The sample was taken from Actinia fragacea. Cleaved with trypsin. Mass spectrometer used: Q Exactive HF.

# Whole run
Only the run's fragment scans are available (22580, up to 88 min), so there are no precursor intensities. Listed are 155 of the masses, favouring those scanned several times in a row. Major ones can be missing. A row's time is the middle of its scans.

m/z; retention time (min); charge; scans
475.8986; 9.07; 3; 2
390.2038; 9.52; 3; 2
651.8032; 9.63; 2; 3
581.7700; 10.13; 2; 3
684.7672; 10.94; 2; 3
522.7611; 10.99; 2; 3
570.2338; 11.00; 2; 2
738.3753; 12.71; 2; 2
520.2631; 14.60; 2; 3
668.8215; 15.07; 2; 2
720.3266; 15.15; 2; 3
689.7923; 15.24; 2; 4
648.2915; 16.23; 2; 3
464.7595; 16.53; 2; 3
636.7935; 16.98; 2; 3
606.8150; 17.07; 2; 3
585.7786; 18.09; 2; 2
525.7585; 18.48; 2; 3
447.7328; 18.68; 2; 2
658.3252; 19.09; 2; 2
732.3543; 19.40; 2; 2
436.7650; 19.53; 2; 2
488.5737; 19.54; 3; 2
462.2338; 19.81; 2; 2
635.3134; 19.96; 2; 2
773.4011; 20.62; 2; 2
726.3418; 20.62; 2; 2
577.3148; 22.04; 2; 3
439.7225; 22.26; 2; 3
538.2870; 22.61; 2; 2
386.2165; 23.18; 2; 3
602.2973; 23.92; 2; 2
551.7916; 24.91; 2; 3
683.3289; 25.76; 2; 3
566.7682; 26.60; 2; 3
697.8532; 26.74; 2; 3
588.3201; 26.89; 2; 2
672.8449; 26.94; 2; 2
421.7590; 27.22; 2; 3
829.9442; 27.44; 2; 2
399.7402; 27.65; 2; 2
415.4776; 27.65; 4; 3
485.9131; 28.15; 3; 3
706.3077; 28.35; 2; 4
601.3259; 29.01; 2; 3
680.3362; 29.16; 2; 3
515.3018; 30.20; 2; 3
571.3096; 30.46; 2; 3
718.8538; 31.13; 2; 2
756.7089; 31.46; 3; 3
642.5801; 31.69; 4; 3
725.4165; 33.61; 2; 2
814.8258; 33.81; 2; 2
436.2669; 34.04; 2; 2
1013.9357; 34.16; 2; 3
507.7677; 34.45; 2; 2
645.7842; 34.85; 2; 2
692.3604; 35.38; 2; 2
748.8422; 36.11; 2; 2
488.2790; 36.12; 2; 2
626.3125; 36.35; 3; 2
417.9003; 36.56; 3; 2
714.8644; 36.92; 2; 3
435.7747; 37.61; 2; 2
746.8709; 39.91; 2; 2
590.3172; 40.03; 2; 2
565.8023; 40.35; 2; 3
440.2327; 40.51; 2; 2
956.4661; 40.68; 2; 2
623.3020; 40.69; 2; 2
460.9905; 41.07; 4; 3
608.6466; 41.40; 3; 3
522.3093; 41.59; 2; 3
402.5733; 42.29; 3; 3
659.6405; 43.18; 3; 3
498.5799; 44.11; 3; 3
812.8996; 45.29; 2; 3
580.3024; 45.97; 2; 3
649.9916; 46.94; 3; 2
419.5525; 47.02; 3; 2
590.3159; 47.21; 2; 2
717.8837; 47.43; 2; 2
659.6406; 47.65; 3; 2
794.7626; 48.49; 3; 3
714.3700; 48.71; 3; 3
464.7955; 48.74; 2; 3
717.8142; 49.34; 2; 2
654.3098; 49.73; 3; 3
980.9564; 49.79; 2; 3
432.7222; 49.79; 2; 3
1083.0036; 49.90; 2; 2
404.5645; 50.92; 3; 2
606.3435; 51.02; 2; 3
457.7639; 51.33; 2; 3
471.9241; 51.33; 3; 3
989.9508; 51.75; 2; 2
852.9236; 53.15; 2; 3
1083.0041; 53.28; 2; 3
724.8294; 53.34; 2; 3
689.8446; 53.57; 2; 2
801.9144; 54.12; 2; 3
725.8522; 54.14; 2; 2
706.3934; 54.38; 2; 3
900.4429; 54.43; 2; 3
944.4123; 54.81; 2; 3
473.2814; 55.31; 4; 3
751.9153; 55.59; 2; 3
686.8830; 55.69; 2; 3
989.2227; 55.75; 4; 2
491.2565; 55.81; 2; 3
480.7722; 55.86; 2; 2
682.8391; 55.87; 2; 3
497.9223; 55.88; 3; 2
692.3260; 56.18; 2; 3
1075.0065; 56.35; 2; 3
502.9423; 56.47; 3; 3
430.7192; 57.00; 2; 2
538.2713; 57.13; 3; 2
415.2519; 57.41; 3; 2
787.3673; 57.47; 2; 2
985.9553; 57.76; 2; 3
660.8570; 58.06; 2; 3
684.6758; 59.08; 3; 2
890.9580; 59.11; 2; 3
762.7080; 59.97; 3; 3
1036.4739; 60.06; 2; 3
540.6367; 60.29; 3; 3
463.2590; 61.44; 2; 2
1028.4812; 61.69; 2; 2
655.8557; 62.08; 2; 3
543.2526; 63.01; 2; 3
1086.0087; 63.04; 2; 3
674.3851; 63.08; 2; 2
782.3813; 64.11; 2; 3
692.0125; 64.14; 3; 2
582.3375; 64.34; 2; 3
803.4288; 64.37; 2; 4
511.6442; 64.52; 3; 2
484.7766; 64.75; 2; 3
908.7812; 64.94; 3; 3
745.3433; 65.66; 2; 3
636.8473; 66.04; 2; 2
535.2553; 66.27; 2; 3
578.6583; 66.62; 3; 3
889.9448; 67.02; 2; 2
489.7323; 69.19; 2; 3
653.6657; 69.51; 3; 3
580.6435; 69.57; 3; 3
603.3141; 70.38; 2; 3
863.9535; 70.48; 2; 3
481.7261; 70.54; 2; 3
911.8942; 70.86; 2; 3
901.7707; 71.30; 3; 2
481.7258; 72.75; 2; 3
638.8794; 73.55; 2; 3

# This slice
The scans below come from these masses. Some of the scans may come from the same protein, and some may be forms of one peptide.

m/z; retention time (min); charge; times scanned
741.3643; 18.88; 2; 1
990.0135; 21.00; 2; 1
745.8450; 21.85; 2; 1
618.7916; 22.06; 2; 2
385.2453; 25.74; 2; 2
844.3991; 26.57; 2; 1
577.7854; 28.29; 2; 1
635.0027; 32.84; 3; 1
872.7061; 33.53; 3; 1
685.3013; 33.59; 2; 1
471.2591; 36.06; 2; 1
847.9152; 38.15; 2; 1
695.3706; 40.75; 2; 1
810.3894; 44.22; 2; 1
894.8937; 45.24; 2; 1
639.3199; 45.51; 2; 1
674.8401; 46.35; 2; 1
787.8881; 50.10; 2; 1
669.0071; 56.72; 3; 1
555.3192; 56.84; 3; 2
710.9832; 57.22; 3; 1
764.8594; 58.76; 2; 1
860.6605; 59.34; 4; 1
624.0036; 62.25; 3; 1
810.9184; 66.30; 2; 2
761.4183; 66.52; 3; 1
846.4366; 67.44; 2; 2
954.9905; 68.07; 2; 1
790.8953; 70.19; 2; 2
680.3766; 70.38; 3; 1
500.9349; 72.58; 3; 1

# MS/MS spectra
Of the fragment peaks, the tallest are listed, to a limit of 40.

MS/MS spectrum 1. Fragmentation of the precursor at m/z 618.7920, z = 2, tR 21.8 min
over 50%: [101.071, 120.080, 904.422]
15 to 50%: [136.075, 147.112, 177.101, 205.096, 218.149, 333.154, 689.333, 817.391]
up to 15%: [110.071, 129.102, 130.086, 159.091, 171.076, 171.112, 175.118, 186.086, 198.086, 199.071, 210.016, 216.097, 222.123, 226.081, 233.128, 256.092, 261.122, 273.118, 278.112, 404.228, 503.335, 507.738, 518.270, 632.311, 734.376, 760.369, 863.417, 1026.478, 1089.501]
What each peak is:
ion	m/z
y1	147.112
y2	218.149
y3	404.228
y4	518.270
y5	632.311
y6	689.333
y7	760.369
y8	817.391
y9	904.422
y11	1089.501
b2	205.096
b3	333.154
y1-H2O	129.102
y1-NH3	130.086
y10-H2O++	507.738
a2	177.101
GQ internal	186.086
QS-H2O internal	198.086
QS internal	216.097
GQS internal	273.118
imm(Q)	101.071
imm(F)	120.080
imm(W)	159.091
Peptide call: FGQSGAGNNWAK
Confidence in the match: near certain, 99%
From: Tubulin beta chain (LOC116303497, A0A6P8IPW0, Actinia tenebrosa)

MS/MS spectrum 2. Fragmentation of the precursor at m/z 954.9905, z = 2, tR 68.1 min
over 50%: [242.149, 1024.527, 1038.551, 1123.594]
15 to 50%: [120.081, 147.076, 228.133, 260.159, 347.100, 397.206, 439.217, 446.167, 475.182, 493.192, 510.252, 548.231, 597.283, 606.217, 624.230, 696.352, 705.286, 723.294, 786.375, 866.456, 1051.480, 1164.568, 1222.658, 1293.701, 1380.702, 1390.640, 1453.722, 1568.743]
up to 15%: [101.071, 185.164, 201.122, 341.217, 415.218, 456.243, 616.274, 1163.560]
What each peak is:
ion	m/z
y3	439.217
y4	510.252
y5	597.283
y6	696.352
y8	866.456
y10	1024.527
y11	1123.594
y12	1222.658
y13	1293.701
y14	1453.722
y15	1568.743
b3	242.149
b4	341.217
b5	456.243
b6	616.274
b8	786.375
a2	101.071
DC[+57.0215]A internal	347.100
VDC[+57.0215]A internal	446.167
Peptide call: AGIVDC[+57.0215]AVVASGIVSAYEK
Confidence in the match: near certain, 99%
From: Succinate--CoA ligase [GDP-forming] subunit beta, mitochondrial (LOC116305138, A0A6P8IUW5, Actinia tenebrosa)

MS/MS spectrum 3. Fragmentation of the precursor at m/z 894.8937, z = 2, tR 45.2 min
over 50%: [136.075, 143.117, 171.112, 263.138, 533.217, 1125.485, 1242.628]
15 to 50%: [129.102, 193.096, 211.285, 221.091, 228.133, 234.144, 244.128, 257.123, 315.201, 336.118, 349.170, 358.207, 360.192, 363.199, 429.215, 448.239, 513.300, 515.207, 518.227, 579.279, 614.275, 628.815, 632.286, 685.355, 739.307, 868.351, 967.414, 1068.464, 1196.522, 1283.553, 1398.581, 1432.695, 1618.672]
What each peak is:
ion	m/z
y2	234.144
y3	349.170
y4	448.239
y5	579.279
y6	739.307
y7	868.351
y8	967.414
y9	1068.464
y10	1125.485
y11	1196.522
y12	1283.553
y13	1398.581
y15	1618.672
b2	171.112
b3	228.133
y1-H2O	129.102
a2	143.117
GY-CO internal	193.096
GY internal	221.091
GYD internal	336.118
imm(Y)	136.075
Peptide call: AVGYDSAGTVEC[+57.0215]MVDSK
Confidence in the match: near certain, 99%
From: Propionyl-CoA carboxylase alpha chain, mitochondrial (LOC116286391, A0A6P8GWY6, Actinia tenebrosa)

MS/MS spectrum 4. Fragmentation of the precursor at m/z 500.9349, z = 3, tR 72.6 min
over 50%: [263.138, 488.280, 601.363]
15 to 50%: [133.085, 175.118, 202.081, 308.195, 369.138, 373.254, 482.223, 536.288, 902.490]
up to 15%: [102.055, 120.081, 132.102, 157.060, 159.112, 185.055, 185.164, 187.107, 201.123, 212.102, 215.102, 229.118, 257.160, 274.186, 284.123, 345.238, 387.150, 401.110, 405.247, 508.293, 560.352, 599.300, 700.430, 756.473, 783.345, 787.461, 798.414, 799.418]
What each peak is:
ion	m/z
y1	175.118
y2	274.186
y3	373.254
y4	488.280
y5	601.363
y6	700.430
y7	787.461
y8	902.490
b4	387.150
b6	599.300
y2-NH3	257.160
b4-H2O	369.138
b5-H2O	482.223
b8-H2O	783.345
a1	102.055
SV-CO internal	159.112
SV internal	187.107
LD-CO internal	201.123
VD internal	215.102
LD internal	229.118
Peptide call: EGAELVDSVLDVVR
Confidence in the match: near certain, 99%
From: Tubulin beta chain (LOC116303497, A0A6P8IPW0, Actinia tenebrosa)

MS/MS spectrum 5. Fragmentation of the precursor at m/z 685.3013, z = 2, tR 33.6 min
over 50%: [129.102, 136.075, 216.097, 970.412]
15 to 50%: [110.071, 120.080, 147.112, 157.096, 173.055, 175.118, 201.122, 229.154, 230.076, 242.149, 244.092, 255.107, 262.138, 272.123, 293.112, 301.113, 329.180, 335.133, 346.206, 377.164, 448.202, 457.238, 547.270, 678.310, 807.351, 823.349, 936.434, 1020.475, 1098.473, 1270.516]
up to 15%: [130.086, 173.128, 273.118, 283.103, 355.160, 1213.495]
What each peak is:
ion	m/z
y1	147.112
y2	262.138
y3	377.164
y4	448.202
y5	547.270
y6	678.310
y7	807.351
y8	970.412
y10	1098.473
y11	1213.495
y12	1270.516
b2	157.096
b3	272.123
y1-NH3	130.086
a2	129.102
GD internal	173.055
GDG internal	230.076
DGA internal	244.092
YE internal	293.112
GDGA internal	301.113
imm(Y)	136.075
Peptide call: VGDGAYEMVADDK
Confidence in the match: near certain, 99%
From: Propionyl-CoA carboxylase alpha chain, mitochondrial (LOC116286391, A0A6P8GWY6, Actinia tenebrosa)

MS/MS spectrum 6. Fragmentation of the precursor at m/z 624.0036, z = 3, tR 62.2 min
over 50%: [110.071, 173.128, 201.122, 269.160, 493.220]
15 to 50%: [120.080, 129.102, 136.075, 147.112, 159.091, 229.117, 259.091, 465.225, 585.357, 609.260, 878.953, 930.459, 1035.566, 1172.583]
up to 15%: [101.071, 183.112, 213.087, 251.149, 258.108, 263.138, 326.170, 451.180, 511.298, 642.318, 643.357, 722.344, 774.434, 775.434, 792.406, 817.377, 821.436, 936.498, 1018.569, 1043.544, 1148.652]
What each peak is:
ion	m/z
y1	147.112
y5	585.357
y8	936.498
y9	1035.566
y10	1148.652
y11++	643.357
y15++	821.436
y16++	878.953
b2	229.117
b7	722.344
y1-H2O	129.102
a2	201.122
PDL internal	326.170
imm(H)	110.071
imm(Y)	136.075
Peptide call: IDADGLHIVTSYPDLIK
Confidence in the match: near certain, 99%
From: ATP-dependent (S)-NAD(P)H-hydrate dehydratase (LOC116304332, A0A6P8ISN3, Actinia tenebrosa)

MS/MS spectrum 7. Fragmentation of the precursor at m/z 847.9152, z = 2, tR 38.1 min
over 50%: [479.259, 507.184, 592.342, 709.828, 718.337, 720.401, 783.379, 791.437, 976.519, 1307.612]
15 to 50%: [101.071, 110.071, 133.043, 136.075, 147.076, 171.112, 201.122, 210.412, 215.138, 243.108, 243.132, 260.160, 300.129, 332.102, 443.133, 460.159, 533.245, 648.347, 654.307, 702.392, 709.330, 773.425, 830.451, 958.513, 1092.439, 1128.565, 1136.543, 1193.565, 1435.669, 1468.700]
What each peak is:
ion	m/z
y2	147.076
y3	260.160
b2	243.132
b4	479.259
b5	592.342
b6	720.401
b7	791.437
b9	976.519
b10	1136.543
b11	1193.565
b12	1307.612
b12++	654.307
b13	1435.669
b13++	718.337
b6-H2O	702.392
b7-H2O	773.425
b8-H2O	830.451
b9-H2O	958.513
b13-H2O++	709.330
b13-NH3++	709.828
a2	215.138
IG internal	171.112
NQ internal	243.108
GNQ internal	300.129
C[+57.0215]GN internal	332.102
QC[+57.0215]GN internal	460.159
imm(Q)	101.071
imm(H)	110.071
imm(C(cam))	133.043
Peptide call: EIVHLQAGQC[+57.0215]GNQIGA
Confidence in the match: near certain, 99%
From: Tubulin beta chain (LOC116303497, A0A6P8IPW0, Actinia tenebrosa)

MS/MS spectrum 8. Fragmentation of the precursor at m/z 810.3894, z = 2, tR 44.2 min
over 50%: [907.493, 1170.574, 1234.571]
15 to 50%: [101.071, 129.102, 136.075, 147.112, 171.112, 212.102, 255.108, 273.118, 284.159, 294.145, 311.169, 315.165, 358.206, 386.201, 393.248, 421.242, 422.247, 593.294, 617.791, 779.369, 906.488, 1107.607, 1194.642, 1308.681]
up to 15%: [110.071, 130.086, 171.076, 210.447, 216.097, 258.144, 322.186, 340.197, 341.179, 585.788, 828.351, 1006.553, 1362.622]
What each peak is:
ion	m/z
y1	147.112
y2	294.145
y5	593.294
y6	779.369
y10	1234.571
y10++	617.791
y12	1362.622
b3	258.144
b4	315.165
b5	386.201
y1-H2O	129.102
y1-NH3	130.086
y10-CH4SO	1170.574
y10-CH4SO++	585.788
a5	358.206
imm(Q)	101.071
Peptide call: SGIGAPTEQWGEIM[+15.9949]K
Confidence in the match: near certain, 99%
From: Uncharacterized protein LOC116290039 (LOC116290039, A0A6P8H8X8, Actinia tenebrosa)

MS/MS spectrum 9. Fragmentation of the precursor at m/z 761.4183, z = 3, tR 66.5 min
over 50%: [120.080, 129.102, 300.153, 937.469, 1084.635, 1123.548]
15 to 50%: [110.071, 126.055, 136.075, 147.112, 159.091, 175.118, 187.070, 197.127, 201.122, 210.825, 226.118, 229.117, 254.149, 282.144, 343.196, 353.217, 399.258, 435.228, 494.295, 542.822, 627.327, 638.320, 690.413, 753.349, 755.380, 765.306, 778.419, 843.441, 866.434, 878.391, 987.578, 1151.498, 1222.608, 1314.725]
What each peak is:
ion	m/z
y1	147.112
y4	494.295
y6	690.413
y9	987.578
y10	1084.635
y10++	542.822
y12	1314.725
b3	343.196
b7++	435.228
y1-H2O	129.102
b2-H2O	226.118
PPS internal	282.144
imm(H)	110.071
imm(F)	120.080
Peptide call: DKVEFIHVTEPPSLPVFSLK
Confidence in the match: very likely, 90%
From: Uncharacterized protein LOC116290039 (LOC116290039, A0A6P8H8X8, Actinia tenebrosa)

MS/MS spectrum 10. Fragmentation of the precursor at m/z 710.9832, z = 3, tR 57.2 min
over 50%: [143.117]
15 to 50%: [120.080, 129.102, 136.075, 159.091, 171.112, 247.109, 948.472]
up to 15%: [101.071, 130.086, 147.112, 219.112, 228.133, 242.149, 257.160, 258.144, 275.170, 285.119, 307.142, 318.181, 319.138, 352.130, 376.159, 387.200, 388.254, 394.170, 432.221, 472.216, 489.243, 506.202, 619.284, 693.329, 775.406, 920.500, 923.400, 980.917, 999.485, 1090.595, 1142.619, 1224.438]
What each peak is:
ion	m/z
y1	147.112
y2	275.170
y3	388.254
y7	999.485
y15++	923.400
y16++	980.917
b2	171.112
y1-H2O	129.102
y1-NH3	130.086
y2-H2O	257.160
a2	143.117
a3	258.144
AF internal	219.112
LQ internal	242.149
imm(Q)	101.071
imm(F)	120.080
imm(Y)	136.075
imm(W)	159.091
Peptide call: AVDGSDYSEHAFDWYLQK
Confidence in the match: very likely, 90%
From: Uncharacterized protein LOC116290039 (LOC116290039, A0A6P8H8X8, Actinia tenebrosa)

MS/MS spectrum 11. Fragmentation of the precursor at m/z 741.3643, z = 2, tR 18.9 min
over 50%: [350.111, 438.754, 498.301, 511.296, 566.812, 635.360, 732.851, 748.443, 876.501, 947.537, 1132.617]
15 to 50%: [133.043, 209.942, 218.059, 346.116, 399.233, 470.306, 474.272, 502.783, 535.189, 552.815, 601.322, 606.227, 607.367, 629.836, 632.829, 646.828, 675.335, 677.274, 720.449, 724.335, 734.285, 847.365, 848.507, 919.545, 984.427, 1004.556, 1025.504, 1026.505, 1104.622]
What each peak is:
ion	m/z
y3	350.111
y5	535.189
y6	606.227
y7	734.285
y8	847.365
y9	984.427
b3	399.233
b4	498.301
b5	635.360
b6	748.443
b7	876.501
b7++	438.754
b8	947.537
b8++	474.272
b9	1004.556
b9++	502.783
b10	1132.617
b10++	566.812
b11++	646.828
b12++	675.335
a4	470.306
a5	607.367
a6	720.449
a7	848.507
a8	919.545
a10	1104.622
precursor-NH3++	732.851
C[+57.0215]G internal	218.059
GQC[+57.0215] internal	346.116
imm(C(cam))	133.043
Peptide call: REIVHLQAGQC[+57.0215]GN
Confidence in the match: near certain, 99%
From: Tubulin beta chain (LOC116303497, A0A6P8IPW0, Actinia tenebrosa)

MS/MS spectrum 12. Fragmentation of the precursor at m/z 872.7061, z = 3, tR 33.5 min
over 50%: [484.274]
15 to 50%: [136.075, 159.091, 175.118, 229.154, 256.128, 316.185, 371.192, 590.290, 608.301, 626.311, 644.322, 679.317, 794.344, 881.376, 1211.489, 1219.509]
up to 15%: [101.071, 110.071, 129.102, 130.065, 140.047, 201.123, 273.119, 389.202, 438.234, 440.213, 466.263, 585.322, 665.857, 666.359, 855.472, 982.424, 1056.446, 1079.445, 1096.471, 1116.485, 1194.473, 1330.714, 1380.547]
What each peak is:
ion	m/z
y1	175.118
y6	679.317
y7	794.344
y8	881.376
y9	982.424
y10	1096.471
y11	1211.489
b11	1056.446
b12	1219.509
y10-NH3	1079.445
y11-NH3	1194.473
y12-NH3	1380.547
imm(H)	110.071
imm(Y)	136.075
imm(W)	159.091
Peptide call: NGAGLHTASSC[+57.0215]YWDNTSDGSC[+57.0215]TVR
Confidence in the match: very likely, 90%
From: Dynein light chain Tctex-type 1 (LOC116292214, A0A6P8HRM8, Actinia tenebrosa)

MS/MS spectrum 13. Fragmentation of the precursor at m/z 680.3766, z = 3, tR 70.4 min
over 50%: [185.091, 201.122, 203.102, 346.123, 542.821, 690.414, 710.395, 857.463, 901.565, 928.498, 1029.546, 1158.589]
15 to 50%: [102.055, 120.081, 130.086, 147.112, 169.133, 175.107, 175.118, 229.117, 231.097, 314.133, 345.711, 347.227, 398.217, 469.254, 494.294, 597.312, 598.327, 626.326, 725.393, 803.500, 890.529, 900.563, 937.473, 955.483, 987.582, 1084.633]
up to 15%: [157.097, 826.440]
Compared with scan 9, the neutral mass is about 243.13 Da lighter. Shared peaks include that scan's y1, y4, y6, y9, y10 and y10++.
What each peak is:
ion	m/z
y1	147.112
y3	347.227
y4	494.294
y6	690.414
y6++	345.711
y7	803.500
y8	890.529
y9	987.582
y10	1084.633
y10++	542.821
b2	229.117
b5	626.326
b6	725.393
b7	826.440
b8	955.483
y1-NH3	130.086
b8-H2O	937.473
a2	201.122
PS-CO internal	157.097
PS internal	185.091
TE internal	231.097
FIH internal	398.217
imm(E)	102.055
imm(F)	120.081
Peptide call: VEFIHVTEPPSLPVFSLK
Confidence in the match: near certain, 99%
From: Uncharacterized protein LOC116290039 (LOC116290039, A0A6P8H8X8, Actinia tenebrosa)
Probably co-isolated: TTETAFLQFFR, 2+, precursor 680.85. Ions: y1 175.118, b2 203.102, y3 469.254, y4 597.312, y5 710.395, y6 857.463, y7 928.498, y8 1029.546, y9 1158.589

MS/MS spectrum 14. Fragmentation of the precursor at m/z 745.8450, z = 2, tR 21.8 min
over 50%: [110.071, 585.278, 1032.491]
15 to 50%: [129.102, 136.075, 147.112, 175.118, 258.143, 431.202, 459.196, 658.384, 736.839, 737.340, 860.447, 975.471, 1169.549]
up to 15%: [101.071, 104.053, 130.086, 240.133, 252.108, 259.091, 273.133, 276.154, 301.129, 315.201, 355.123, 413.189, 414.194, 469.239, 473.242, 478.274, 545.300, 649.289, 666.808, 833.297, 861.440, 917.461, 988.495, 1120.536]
What each peak is:
ion	m/z
y1	175.118
y4	545.300
y5	658.384
y7	860.447
y8	975.471
y9	1032.491
y10	1169.549
y10++	585.278
y11++	666.808
b4	459.196
b8	833.297
a4	431.202
precursor-H2O++	736.839
YH-CO internal	273.133
YH internal	301.129
imm(Q)	101.071
imm(H)	110.071
imm(Y)	136.075
precursor-H2O++ 13C	737.340
Peptide call: GTYHGDSDLQLER
Confidence in the match: near certain, 99%
From: Tubulin beta chain (LOC116303497, A0A6P8IPW0, Actinia tenebrosa)

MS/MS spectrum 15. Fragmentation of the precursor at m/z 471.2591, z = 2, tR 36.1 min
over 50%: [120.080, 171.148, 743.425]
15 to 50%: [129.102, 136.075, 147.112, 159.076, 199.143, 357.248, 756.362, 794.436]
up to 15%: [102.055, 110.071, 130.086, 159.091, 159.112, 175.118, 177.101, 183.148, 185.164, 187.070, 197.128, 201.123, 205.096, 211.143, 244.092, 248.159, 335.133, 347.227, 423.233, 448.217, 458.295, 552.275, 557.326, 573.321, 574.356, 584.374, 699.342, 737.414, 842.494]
What each peak is:
ion	m/z
y1	147.112
y2	248.159
y3	347.227
y5	574.356
y6	737.414
y7	794.436
b2	205.096
y1-H2O	129.102
y1-NH3	130.086
y5-NH3	557.326
a2	177.101
GYN internal	335.133
GYNL internal	448.217
imm(F)	120.080
imm(Y)	136.075
Peptide call: FGYNLVTK
Confidence in the match: near certain, 99%
From: Succinate--CoA ligase [GDP-forming] subunit beta, mitochondrial (LOC116305138, A0A6P8IUW5, Actinia tenebrosa)

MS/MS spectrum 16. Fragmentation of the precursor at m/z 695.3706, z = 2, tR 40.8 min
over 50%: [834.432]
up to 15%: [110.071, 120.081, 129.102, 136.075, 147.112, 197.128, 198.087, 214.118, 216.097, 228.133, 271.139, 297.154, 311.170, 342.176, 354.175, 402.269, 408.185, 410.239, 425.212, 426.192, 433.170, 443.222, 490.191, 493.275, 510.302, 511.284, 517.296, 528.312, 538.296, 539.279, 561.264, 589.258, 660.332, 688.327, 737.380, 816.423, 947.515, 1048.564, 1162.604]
What each peak is:
ion	m/z
y1	147.112
y4	402.269
y5	517.296
y7	737.380
y8	834.432
y9	947.515
y10	1048.564
y11	1162.604
b3	228.133
b4	342.176
b5	443.222
y1-H2O	129.102
y8-H2O	816.423
b5-H2O	425.212
b5-NH3	426.192
b6-H2O	538.296
b6-NH3	539.279
NT-H2O internal	198.087
VN internal	214.118
NT internal	216.097
GVN internal	271.139
PGYD internal	433.170
PGYDG internal	490.191
PGYDGV internal	589.258
imm(Y)	136.075
Peptide call: AGVNTIPGYDGVVK
Confidence in the match: near certain, 99%
From: Propionyl-CoA carboxylase alpha chain, mitochondrial (LOC116286391, A0A6P8GWY6, Actinia tenebrosa)

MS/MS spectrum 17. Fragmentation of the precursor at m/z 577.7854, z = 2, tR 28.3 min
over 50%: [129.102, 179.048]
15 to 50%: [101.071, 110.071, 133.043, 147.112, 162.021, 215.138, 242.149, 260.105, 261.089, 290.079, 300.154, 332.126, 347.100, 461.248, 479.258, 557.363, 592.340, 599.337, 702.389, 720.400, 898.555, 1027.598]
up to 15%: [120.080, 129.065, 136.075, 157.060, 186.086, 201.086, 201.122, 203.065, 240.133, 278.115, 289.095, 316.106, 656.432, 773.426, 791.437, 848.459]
Relative to scan 7, the neutral mass is about 540.26 Da lighter. Recurring here: that scan's b4, b5, b6 and b7.
What each peak is:
ion	m/z
y1	179.048
b4	479.258
b5	592.340
b6	720.400
b7	791.437
b8	848.459
y2-H2O	289.095
y2-NH3	290.079
y3-NH3	347.100
b4-H2O	461.248
b6-H2O	702.389
b7-H2O	773.426
a2	215.138
AG internal	129.065
GQ internal	186.086
LQ internal	242.149
imm(Q)	101.071
imm(H)	110.071
imm(C(cam))	133.043
Peptide call: EIVHLQAGQC[+57.0215]
Confidence in the match: near certain, 99%
From: Tubulin beta chain (LOC116303497, A0A6P8IPW0, Actinia tenebrosa)

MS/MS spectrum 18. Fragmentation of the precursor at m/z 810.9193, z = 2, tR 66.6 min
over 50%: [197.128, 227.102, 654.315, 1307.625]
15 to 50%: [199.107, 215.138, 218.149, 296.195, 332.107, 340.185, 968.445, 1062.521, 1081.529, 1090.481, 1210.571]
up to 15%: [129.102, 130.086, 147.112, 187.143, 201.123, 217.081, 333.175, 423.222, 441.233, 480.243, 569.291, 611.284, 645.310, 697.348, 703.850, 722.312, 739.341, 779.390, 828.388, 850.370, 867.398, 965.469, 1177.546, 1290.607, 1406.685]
What each peak is:
ion	m/z
y1	147.112
y2	218.149
y3	333.175
y4	480.243
y5	611.284
y6	739.341
y7	867.398
y8	968.445
y9	1081.529
y10	1210.571
y11	1307.625
y11++	654.315
y12	1406.685
y12++	703.850
b2	215.138
y1-H2O	129.102
y1-NH3	130.086
y2-NH3	201.123
y6-NH3	722.312
y7-NH3	850.370
y11-NH3	1290.607
y11-H2O++	645.310
b2-H2O	197.128
b3-H2O	296.195
a2	187.143
PE-CO internal	199.107
PE internal	227.102
PEL internal	340.185
PELT internal	441.233
PELTQ internal	569.291
PELTQQ internal	697.348
Peptide call: LTVPELTQQMFDAK
Confidence in the match: near certain, 99%
From: Tubulin beta chain (LOC116303497, A0A6P8IPW0, Actinia tenebrosa)

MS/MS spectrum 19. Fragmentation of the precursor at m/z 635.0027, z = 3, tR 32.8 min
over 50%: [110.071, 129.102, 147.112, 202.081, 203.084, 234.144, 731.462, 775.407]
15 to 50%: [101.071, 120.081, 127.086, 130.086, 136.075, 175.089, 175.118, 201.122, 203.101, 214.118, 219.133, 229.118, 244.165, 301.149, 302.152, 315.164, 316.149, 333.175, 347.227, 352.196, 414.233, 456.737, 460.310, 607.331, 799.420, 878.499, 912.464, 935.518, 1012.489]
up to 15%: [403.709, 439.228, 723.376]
What each peak is:
ion	m/z
y1	147.112
y2	234.144
y3	347.227
y4	460.310
y7	731.462
y8	878.499
y9	935.518
b3	352.196
b4	439.228
b8	723.376
y1-H2O	129.102
y1-NH3	130.086
b9-H2O++	403.709
GSG internal	202.081
SLGG internal	315.164
imm(H)	110.071
Peptide call: LTHSLGGGTGSGM[+15.9949]GTLLISK
Confidence in the match: near certain, 99%
From: Tubulin beta chain (LOC116303497, A0A6P8IPW0, Actinia tenebrosa)

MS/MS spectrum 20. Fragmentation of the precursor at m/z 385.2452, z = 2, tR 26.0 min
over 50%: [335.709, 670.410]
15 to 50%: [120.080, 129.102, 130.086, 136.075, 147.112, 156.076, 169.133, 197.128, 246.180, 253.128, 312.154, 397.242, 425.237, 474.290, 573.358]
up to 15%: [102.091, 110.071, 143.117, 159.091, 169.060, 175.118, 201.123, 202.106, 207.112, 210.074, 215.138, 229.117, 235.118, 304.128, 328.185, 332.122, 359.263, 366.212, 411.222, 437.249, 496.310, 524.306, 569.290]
What each peak is:
ion	m/z
y1	147.112
y2	246.180
y3	359.263
y4	474.290
y5	573.358
y6	670.410
y6++	335.709
b2	197.128
b4	411.222
b5	524.306
y1-H2O	129.102
y1-NH3	130.086
a2	169.133
a5	496.310
DI-CO internal	201.123
DI internal	229.117
PVD internal	312.154
VDI internal	328.185
PVDI internal	425.237
Peptide call: VPVDIVK
Confidence in the match: very likely, 95%
From: Succinate--CoA ligase [GDP-forming] subunit beta, mitochondrial (LOC116305138, A0A6P8IUW5, Actinia tenebrosa)

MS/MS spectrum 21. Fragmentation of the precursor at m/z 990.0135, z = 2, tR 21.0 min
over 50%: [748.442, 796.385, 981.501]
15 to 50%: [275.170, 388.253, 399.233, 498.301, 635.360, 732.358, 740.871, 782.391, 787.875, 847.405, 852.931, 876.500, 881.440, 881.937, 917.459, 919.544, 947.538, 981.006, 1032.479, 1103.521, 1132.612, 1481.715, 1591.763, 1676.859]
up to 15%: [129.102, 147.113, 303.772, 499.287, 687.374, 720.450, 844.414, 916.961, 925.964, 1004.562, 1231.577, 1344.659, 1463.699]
Relative to scan 11, this peptide measures about 497.30 Da heavier. Shared peaks include scan 11's b3, b4, b5, b6, b7, b8, b9 and b10. Moved by the same mass: that scan's y3 to 847.405 (y8 here), y5 to 1032.479 (y10 here), y6 to 1103.521 (y11 here), y7 to 1231.577 (y12 here), y8 to 1344.659 (y13 here).
What each peak is:
ion	m/z
y1	147.113
y3	275.170
y4	388.253
y7	687.374
y8	847.405
y10	1032.479
y11	1103.521
y12	1231.577
y13	1344.659
y14	1481.715
b3	399.233
b4	498.301
b5	635.360
b6	748.442
b7	876.500
b8	947.538
b9	1004.562
b10	1132.612
b13	1463.699
b13++	732.358
b14	1591.763
b14++	796.385
b15++	852.931
b16++	881.440
b17++	916.961
y1-H2O	129.102
y5-NH3	499.287
y15-NH3++	782.391
y16-NH3	1676.859
b14-NH3++	787.875
b15-NH3++	844.414
a6	720.450
a8	919.544
precursor-H2O++	981.006
precursor-NH3++	981.501
b16++ 13C	881.937
Peptide call: REIVHLQAGQC[+57.0215]GNQIGAK
Confidence in the match: near certain, 99%
From: Tubulin beta chain (LOC116303497, A0A6P8IPW0, Actinia tenebrosa)

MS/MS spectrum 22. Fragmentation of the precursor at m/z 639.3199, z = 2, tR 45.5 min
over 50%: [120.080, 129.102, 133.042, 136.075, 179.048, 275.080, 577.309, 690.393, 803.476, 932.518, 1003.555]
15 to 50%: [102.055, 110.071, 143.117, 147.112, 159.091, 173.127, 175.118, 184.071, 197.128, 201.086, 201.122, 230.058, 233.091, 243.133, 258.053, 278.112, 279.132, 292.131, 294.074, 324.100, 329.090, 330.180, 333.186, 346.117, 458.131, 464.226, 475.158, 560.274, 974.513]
What each peak is:
ion	m/z
y1	175.118
y3	333.186
y4	464.226
y5	577.309
y6	690.393
y7	803.476
y8	932.518
y9	1003.555
b2	275.080
b3	346.117
b4	475.158
b2-NH3	258.053
b3-NH3	329.090
b4-NH3	458.131
a1	133.042
AE internal	201.086
EL internal	243.133
imm(E)	102.055
Peptide call: C[+57.0215]NAELIIMGTR
Confidence in the match: near certain, 99%
From: Uncharacterized protein LOC116290039 (LOC116290039, A0A6P8H8X8, Actinia tenebrosa)

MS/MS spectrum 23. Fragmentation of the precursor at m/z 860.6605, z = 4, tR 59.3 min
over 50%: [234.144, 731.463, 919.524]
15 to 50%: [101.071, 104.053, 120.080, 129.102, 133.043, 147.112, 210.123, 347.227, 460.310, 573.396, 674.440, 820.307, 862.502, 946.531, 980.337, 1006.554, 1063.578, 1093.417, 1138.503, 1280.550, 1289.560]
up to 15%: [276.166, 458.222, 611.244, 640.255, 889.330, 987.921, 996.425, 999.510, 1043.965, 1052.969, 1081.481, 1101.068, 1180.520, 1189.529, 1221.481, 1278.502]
Relative to scan 19, this peptide measures about 1536.63 Da heavier. Shared peaks include that scan's y1, y2, y3, y4 and y7.
What each peak is:
ion	m/z
y1	147.112
y2	234.144
y3	347.227
y4	460.310
y5	573.396
y6	674.440
y7	731.463
y8	862.502
y9	919.524
y10	1006.554
y11	1063.578
b4	458.222
b7	820.307
b8	980.337
b9	1093.417
b10	1221.481
b10++	611.244
b11	1278.502
b17++	996.425
b18++	1052.969
b19++	1081.481
b21++	1138.503
b25++	1289.560
y1-H2O	129.102
y21-NH3++	999.510
y23-H2O++	1101.068
b17-NH3++	987.921
b18-H2O++	1043.965
b22-NH3++	1180.520
b25-H2O++	1280.550
imm(Q)	101.071
imm(M)	104.053
imm(F)	120.080
imm(C(cam))	133.043
Peptide call: KEAESC[+57.0215]DC[+57.0215]LQGFQLTHSLGGGTGSGMGTLLISK
Confidence in the match: near certain, 99%
From: Tubulin beta chain (LOC116303497, A0A6P8IPW0, Actinia tenebrosa)

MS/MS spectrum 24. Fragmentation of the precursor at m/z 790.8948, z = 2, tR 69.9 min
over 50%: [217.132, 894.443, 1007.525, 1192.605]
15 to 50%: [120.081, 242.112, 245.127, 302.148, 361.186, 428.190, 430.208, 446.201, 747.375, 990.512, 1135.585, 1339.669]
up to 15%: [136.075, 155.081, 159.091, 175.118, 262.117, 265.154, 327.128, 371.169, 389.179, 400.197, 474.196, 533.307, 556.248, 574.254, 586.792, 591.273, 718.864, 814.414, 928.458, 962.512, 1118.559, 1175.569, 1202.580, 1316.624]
What each peak is:
ion	m/z
y2	265.154
y5	591.273
y6	747.375
y7	894.443
y8	1007.525
y9	1135.585
y10	1192.605
y11	1339.669
y12++	718.864
b3	242.112
b4	389.179
b5	446.201
b6	574.254
b9	990.512
b11	1202.580
b12	1316.624
y3-H2O	361.186
y9-NH3	1118.559
y10-NH3	1175.569
b4-H2O	371.169
b5-H2O	428.190
b6-H2O	556.248
a9	962.512
GP internal	155.081
PF-CO internal	217.132
PF internal	245.127
NF internal	262.117
GPF internal	302.148
PDN internal	327.128
PFGQ internal	430.208
PDNF internal	474.196
imm(F)	120.081
Peptide call: SGPFGQIFRPDNFV
Confidence in the match: near certain, 99%
From: Tubulin beta chain (LOC116303497, A0A6P8IPW0, Actinia tenebrosa)

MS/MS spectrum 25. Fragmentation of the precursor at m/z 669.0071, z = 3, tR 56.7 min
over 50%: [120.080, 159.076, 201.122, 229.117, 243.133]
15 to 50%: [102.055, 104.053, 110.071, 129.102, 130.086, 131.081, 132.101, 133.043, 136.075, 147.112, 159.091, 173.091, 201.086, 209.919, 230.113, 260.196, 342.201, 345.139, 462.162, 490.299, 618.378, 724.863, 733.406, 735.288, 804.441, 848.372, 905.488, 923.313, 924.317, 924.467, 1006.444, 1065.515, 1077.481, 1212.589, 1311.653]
What each peak is:
ion	m/z
y1	147.112
y2	260.196
y6	618.378
y7	733.406
y8	804.441
y9	905.488
y10	1065.515
y11	1212.589
y12	1311.653
y13++	724.863
b2	159.076
b3	230.113
b4	345.139
y1-H2O	129.102
y1-NH3	130.086
a2	131.081
TA internal	173.091
TV internal	201.122
DL internal	229.117
imm(H)	110.071
imm(F)	120.080
imm(C(cam))	133.043
Peptide call: TGADLVHVFC[+57.0215]TADSATVIK
Confidence in the match: near certain, 99%
From: ATP-dependent (S)-NAD(P)H-hydrate dehydratase (LOC116304332, A0A6P8ISN3, Actinia tenebrosa)

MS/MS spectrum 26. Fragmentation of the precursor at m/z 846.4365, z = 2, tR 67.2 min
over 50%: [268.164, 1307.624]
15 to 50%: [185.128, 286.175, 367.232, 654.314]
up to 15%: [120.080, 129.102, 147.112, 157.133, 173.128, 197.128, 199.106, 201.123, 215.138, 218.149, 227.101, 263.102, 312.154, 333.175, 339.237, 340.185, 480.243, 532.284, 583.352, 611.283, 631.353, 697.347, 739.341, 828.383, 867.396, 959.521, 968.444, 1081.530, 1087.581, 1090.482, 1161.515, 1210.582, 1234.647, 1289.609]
Relative to scan 18, the neutral mass is about 71.03 Da heavier. Shared peaks include that scan's y5, y6, y7, y8, y9, y10, y11 and y11++. Shifted by that mass: scan 18's b2 to 286.175 (b3 here).
What each peak is:
ion	m/z
y1	147.112
y2	218.149
y3	333.175
y4	480.243
y5	611.283
y6	739.341
y7	867.396
y8	968.444
y9	1081.530
y10	1210.582
y11	1307.624
y11++	654.314
b2	185.128
b3	286.175
y1-H2O	129.102
y2-NH3	201.123
y11-H2O	1289.609
b3-H2O	268.164
b4-H2O	367.232
a2	157.133
VP internal	197.128
PE-CO internal	199.106
LT internal	215.138
PE internal	227.101
FD internal	263.102
PEL internal	340.185
PELTQQ internal	697.347
imm(F)	120.080
Peptide call: ALTVPELTQQMFDAK
Confidence in the match: near certain, 99%
From: Tubulin beta chain (LOC116303497, A0A6P8IPW0, Actinia tenebrosa)

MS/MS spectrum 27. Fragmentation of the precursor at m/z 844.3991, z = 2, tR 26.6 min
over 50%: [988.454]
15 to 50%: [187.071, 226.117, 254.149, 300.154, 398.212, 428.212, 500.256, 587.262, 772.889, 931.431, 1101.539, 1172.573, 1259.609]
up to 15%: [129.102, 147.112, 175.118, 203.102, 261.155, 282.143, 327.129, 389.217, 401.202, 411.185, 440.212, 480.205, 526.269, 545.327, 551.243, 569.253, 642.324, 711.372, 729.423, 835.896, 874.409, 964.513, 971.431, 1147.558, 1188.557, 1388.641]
What each peak is:
ion	m/z
y1	147.112
y2	261.155
y3	398.212
y4	526.269
y7	874.409
y8	931.431
y9	988.454
y10	1101.539
y11	1172.573
y12	1259.609
y13	1388.641
b2	187.071
b3	300.154
b6	587.262
y1-H2O	129.102
y9-NH3	971.431
b3-H2O	282.143
b4-H2O	411.185
b6-H2O	569.253
precursor-NH3++	835.896
IESA internal	401.202
Peptide call: EGIESAIGGNAYQHNK
Confidence in the match: very likely, 90%
From: Dynein light chain Tctex-type 1 (LOC116292214, A0A6P8HRM8, Actinia tenebrosa)

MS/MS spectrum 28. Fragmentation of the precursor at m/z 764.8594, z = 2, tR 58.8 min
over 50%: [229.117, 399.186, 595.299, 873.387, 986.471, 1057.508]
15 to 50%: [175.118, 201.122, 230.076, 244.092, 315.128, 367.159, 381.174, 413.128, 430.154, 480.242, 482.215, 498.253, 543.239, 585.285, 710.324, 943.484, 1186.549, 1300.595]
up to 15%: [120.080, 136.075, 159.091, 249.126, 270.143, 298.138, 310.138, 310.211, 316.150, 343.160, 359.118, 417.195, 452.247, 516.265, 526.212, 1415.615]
What each peak is:
ion	m/z
y1	175.118
y3	482.215
y4	595.299
y5	710.324
y6	873.387
y7	986.471
y8	1057.508
y9	1186.549
y10	1300.595
y11	1415.615
b2	229.117
b3	343.160
b5	543.239
b5-NH3	526.212
a2	201.122
DN internal	230.076
NE internal	244.092
NEA internal	315.128
DNE internal	359.118
DNEA internal	430.154
imm(F)	120.080
imm(Y)	136.075
Peptide call: IDNEALYDIC[+57.0215]FR
Confidence in the match: near certain, 99%
From: Tubulin beta chain (LOC116303497, A0A6P8IPW0, Actinia tenebrosa)

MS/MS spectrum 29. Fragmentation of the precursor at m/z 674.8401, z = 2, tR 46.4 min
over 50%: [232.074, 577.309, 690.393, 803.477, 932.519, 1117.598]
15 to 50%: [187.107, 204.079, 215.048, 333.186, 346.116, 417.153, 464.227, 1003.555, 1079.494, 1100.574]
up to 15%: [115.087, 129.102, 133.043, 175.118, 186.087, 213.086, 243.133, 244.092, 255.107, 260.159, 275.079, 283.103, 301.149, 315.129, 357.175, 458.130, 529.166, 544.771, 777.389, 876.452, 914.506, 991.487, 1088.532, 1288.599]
Compared with scan 22, the neutral mass is about 71.04 Da heavier. Shared peaks include that scan's y1, y3, y4, y5, y6, y7, y8 and y9. Shifted by that mass: that scan's b2 to 346.116 (b3 here), b3 to 417.153 (b4 here).
What each peak is:
ion	m/z
y1	175.118
y3	333.186
y4	464.227
y5	577.309
y6	690.393
y7	803.477
y8	932.519
y9	1003.555
y10	1117.598
b2	232.074
b3	346.116
b4	417.153
y8-H2O	914.506
y10-NH3	1100.574
b5-NH3	529.166
a2	204.079
NA internal	186.087
EL internal	243.133
C[+57.0215]N internal	275.079
NAE internal	315.129
imm(C(cam))	133.043
Peptide call: AC[+57.0215]NAELIIMGTR
Confidence in the match: near certain, 99%
From: Uncharacterized protein LOC116290039 (LOC116290039, A0A6P8H8X8, Actinia tenebrosa)

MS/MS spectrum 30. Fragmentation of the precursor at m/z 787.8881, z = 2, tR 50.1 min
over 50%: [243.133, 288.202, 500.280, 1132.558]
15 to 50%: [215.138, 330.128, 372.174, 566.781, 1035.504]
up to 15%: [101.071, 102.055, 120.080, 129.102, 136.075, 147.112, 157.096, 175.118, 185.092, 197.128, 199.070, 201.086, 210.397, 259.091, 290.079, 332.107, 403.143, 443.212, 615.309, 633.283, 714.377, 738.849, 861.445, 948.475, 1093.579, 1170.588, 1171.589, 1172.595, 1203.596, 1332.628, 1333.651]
What each peak is:
ion	m/z
y1	175.118
y2	288.202
y4	500.280
y5	615.309
y6	714.377
y7	861.445
y8	948.475
y9	1035.504
y10	1132.558
y10++	566.781
y11	1203.596
y12	1332.628
b2	243.133
b3	372.174
b4	443.212
a2	215.138
PS-CO internal	157.096
PS internal	185.092
EA internal	201.086
EE internal	259.091
EEA internal	330.128
PSSFVD internal	633.283
imm(E)	102.055
imm(F)	120.080
Peptide call: IEEAPSSFVDPDLR
Confidence in the match: near certain, 99%
From: Propionyl-CoA carboxylase alpha chain, mitochondrial (LOC116286391, A0A6P8GWY6, Actinia tenebrosa)

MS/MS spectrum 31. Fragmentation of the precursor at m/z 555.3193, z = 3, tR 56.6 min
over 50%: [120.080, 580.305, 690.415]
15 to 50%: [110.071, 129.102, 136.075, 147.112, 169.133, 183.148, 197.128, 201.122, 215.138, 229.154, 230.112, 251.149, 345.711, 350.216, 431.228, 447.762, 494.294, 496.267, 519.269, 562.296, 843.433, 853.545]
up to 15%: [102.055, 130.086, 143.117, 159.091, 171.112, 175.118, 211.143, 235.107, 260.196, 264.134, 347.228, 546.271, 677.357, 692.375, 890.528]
Compared with scan 13, the neutral mass is about 375.17 Da lighter. The peaks in common include that scan's y1, y3, y4, y6, y6++ and y8. Moved by the same mass: scan 13's b5 to 251.149 (b2 here), b6 to 350.216 (b3 here), b8 to 580.305 (b5 here).
What each peak is:
ion	m/z
y1	147.112
y2	260.196
y3	347.228
y4	494.294
y6	690.415
y6++	345.711
y8	890.528
b2	251.149
b3	350.216
b5	580.305
b6	677.357
b8++	431.228
y1-H2O	129.102
y1-NH3	130.086
b5-H2O	562.296
b8-H2O	843.433
PV-CO internal	169.133
LP-CO internal	183.148
PV internal	197.128
VT internal	201.122
LP internal	211.143
FS internal	235.107
imm(E)	102.055
imm(H)	110.071
imm(F)	120.080
Peptide call: IHVTEPPSLPVFSLK
Confidence in the match: near certain, 99%
From: Uncharacterized protein LOC116290039 (LOC116290039, A0A6P8H8X8, Actinia tenebrosa)

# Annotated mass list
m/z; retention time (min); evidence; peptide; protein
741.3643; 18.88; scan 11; REIVHLQAGQC[+57.0215]GN; Tubulin beta chain (A0A6P8IPW0)
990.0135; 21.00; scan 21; REIVHLQAGQC[+57.0215]GNQIGAK; Tubulin beta chain (A0A6P8IPW0)
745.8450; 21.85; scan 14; GTYHGDSDLQLER; Tubulin beta chain (A0A6P8IPW0)
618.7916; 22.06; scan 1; FGQSGAGNNWAK; Tubulin beta chain (A0A6P8IPW0)
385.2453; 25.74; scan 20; VPVDIVK; Succinate--CoA ligase [GDP-forming] subunit beta, mitochondrial (A0A6P8IUW5)
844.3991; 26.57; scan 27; EGIESAIGGNAYQHNK; Dynein light chain Tctex-type 1 (A0A6P8HRM8)
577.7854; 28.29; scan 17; EIVHLQAGQC[+57.0215]; Tubulin beta chain (A0A6P8IPW0)
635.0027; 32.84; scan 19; LTHSLGGGTGSGM[+15.9949]GTLLISK; Tubulin beta chain (A0A6P8IPW0)
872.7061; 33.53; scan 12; NGAGLHTASSC[+57.0215]YWDNTSDGSC[+57.0215]TVR; Dynein light chain Tctex-type 1 (A0A6P8HRM8)
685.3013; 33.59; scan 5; VGDGAYEMVADDK; Propionyl-CoA carboxylase alpha chain, mitochondrial (A0A6P8GWY6)
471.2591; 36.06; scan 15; FGYNLVTK; Succinate--CoA ligase [GDP-forming] subunit beta, mitochondrial (A0A6P8IUW5)
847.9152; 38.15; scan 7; EIVHLQAGQC[+57.0215]GNQIGA; Tubulin beta chain (A0A6P8IPW0)
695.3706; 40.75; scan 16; AGVNTIPGYDGVVK; Propionyl-CoA carboxylase alpha chain, mitochondrial (A0A6P8GWY6)
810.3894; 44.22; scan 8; SGIGAPTEQWGEIM[+15.9949]K; Uncharacterized protein LOC116290039 (A0A6P8H8X8)
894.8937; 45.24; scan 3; AVGYDSAGTVEC[+57.0215]MVDSK; Propionyl-CoA carboxylase alpha chain, mitochondrial (A0A6P8GWY6)
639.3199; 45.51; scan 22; C[+57.0215]NAELIIMGTR; Uncharacterized protein LOC116290039 (A0A6P8H8X8)
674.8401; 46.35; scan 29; AC[+57.0215]NAELIIMGTR; Uncharacterized protein LOC116290039 (A0A6P8H8X8)
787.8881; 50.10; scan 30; IEEAPSSFVDPDLR; Propionyl-CoA carboxylase alpha chain, mitochondrial (A0A6P8GWY6)
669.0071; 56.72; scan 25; TGADLVHVFC[+57.0215]TADSATVIK; ATP-dependent (S)-NAD(P)H-hydrate dehydratase (A0A6P8ISN3)
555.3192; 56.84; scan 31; IHVTEPPSLPVFSLK; Uncharacterized protein LOC116290039 (A0A6P8H8X8)
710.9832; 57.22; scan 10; AVDGSDYSEHAFDWYLQK; Uncharacterized protein LOC116290039 (A0A6P8H8X8)
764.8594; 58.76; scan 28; IDNEALYDIC[+57.0215]FR; Tubulin beta chain (A0A6P8IPW0)
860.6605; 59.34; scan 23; KEAESC[+57.0215]DC[+57.0215]LQGFQLTHSLGGGTGSGMGTLLISK; Tubulin beta chain (A0A6P8IPW0)
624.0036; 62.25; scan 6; IDADGLHIVTSYPDLIK; ATP-dependent (S)-NAD(P)H-hydrate dehydratase (A0A6P8ISN3)
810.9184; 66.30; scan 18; LTVPELTQQMFDAK; Tubulin beta chain (A0A6P8IPW0)
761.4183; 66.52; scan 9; DKVEFIHVTEPPSLPVFSLK; Uncharacterized protein LOC116290039 (A0A6P8H8X8)
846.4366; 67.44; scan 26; ALTVPELTQQMFDAK; Tubulin beta chain (A0A6P8IPW0)
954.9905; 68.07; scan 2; AGIVDC[+57.0215]AVVASGIVSAYEK; Succinate--CoA ligase [GDP-forming] subunit beta, mitochondrial (A0A6P8IUW5)
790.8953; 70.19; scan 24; SGPFGQIFRPDNFV; Tubulin beta chain (A0A6P8IPW0)
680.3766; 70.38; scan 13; VEFIHVTEPPSLPVFSLK; Uncharacterized protein LOC116290039 (A0A6P8H8X8)
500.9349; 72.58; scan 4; EGAELVDSVLDVVR; Tubulin beta chain (A0A6P8IPW0)

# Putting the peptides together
- Scans 1, 4, 7, 11, 14, 17, 18, 19, 21, 23, 24, 26 and 28: 13 peptides of Tubulin beta chain (LOC116303497, A0A6P8IPW0, Actinia tenebrosa). These scans cover residues 2-19, 34-46, 78-103, 108-154, 202-213 and 283-297 of its 447 residues.
- Scans 2, 15 and 20: 3 peptides of Succinate--CoA ligase [GDP-forming] subunit beta, mitochondrial (LOC116305138, A0A6P8IUW5, Actinia tenebrosa). These scans cover residues 125-132, 195-201 and 368-386 of its 435 residues.
- Scans 3, 5, 16 and 30: 4 peptides of Propionyl-CoA carboxylase alpha chain, mitochondrial (LOC116286391, A0A6P8GWY6, Actinia tenebrosa). These scans cover residues 171-184, 284-297, 310-326 and 561-573 of its 718 residues.
- Scans 6 and 25: 2 peptides of ATP-dependent (S)-NAD(P)H-hydrate dehydratase (LOC116304332, A0A6P8ISN3, Actinia tenebrosa). These scans cover residues 73-91 and 154-170 of its 332 residues.
- Scans 8, 9, 10, 13, 22, 29 and 31: 7 peptides of Uncharacterized protein LOC116290039 (LOC116290039, A0A6P8H8X8, Actinia tenebrosa). These scans cover residues 13-30, 36-70 and 114-125 of its 156 residues.
- Scans 12 and 27: 2 peptides of Dynein light chain Tctex-type 1 (LOC116292214, A0A6P8HRM8, Actinia tenebrosa). These scans cover residues 23-38 and 73-96 of its 113 residues.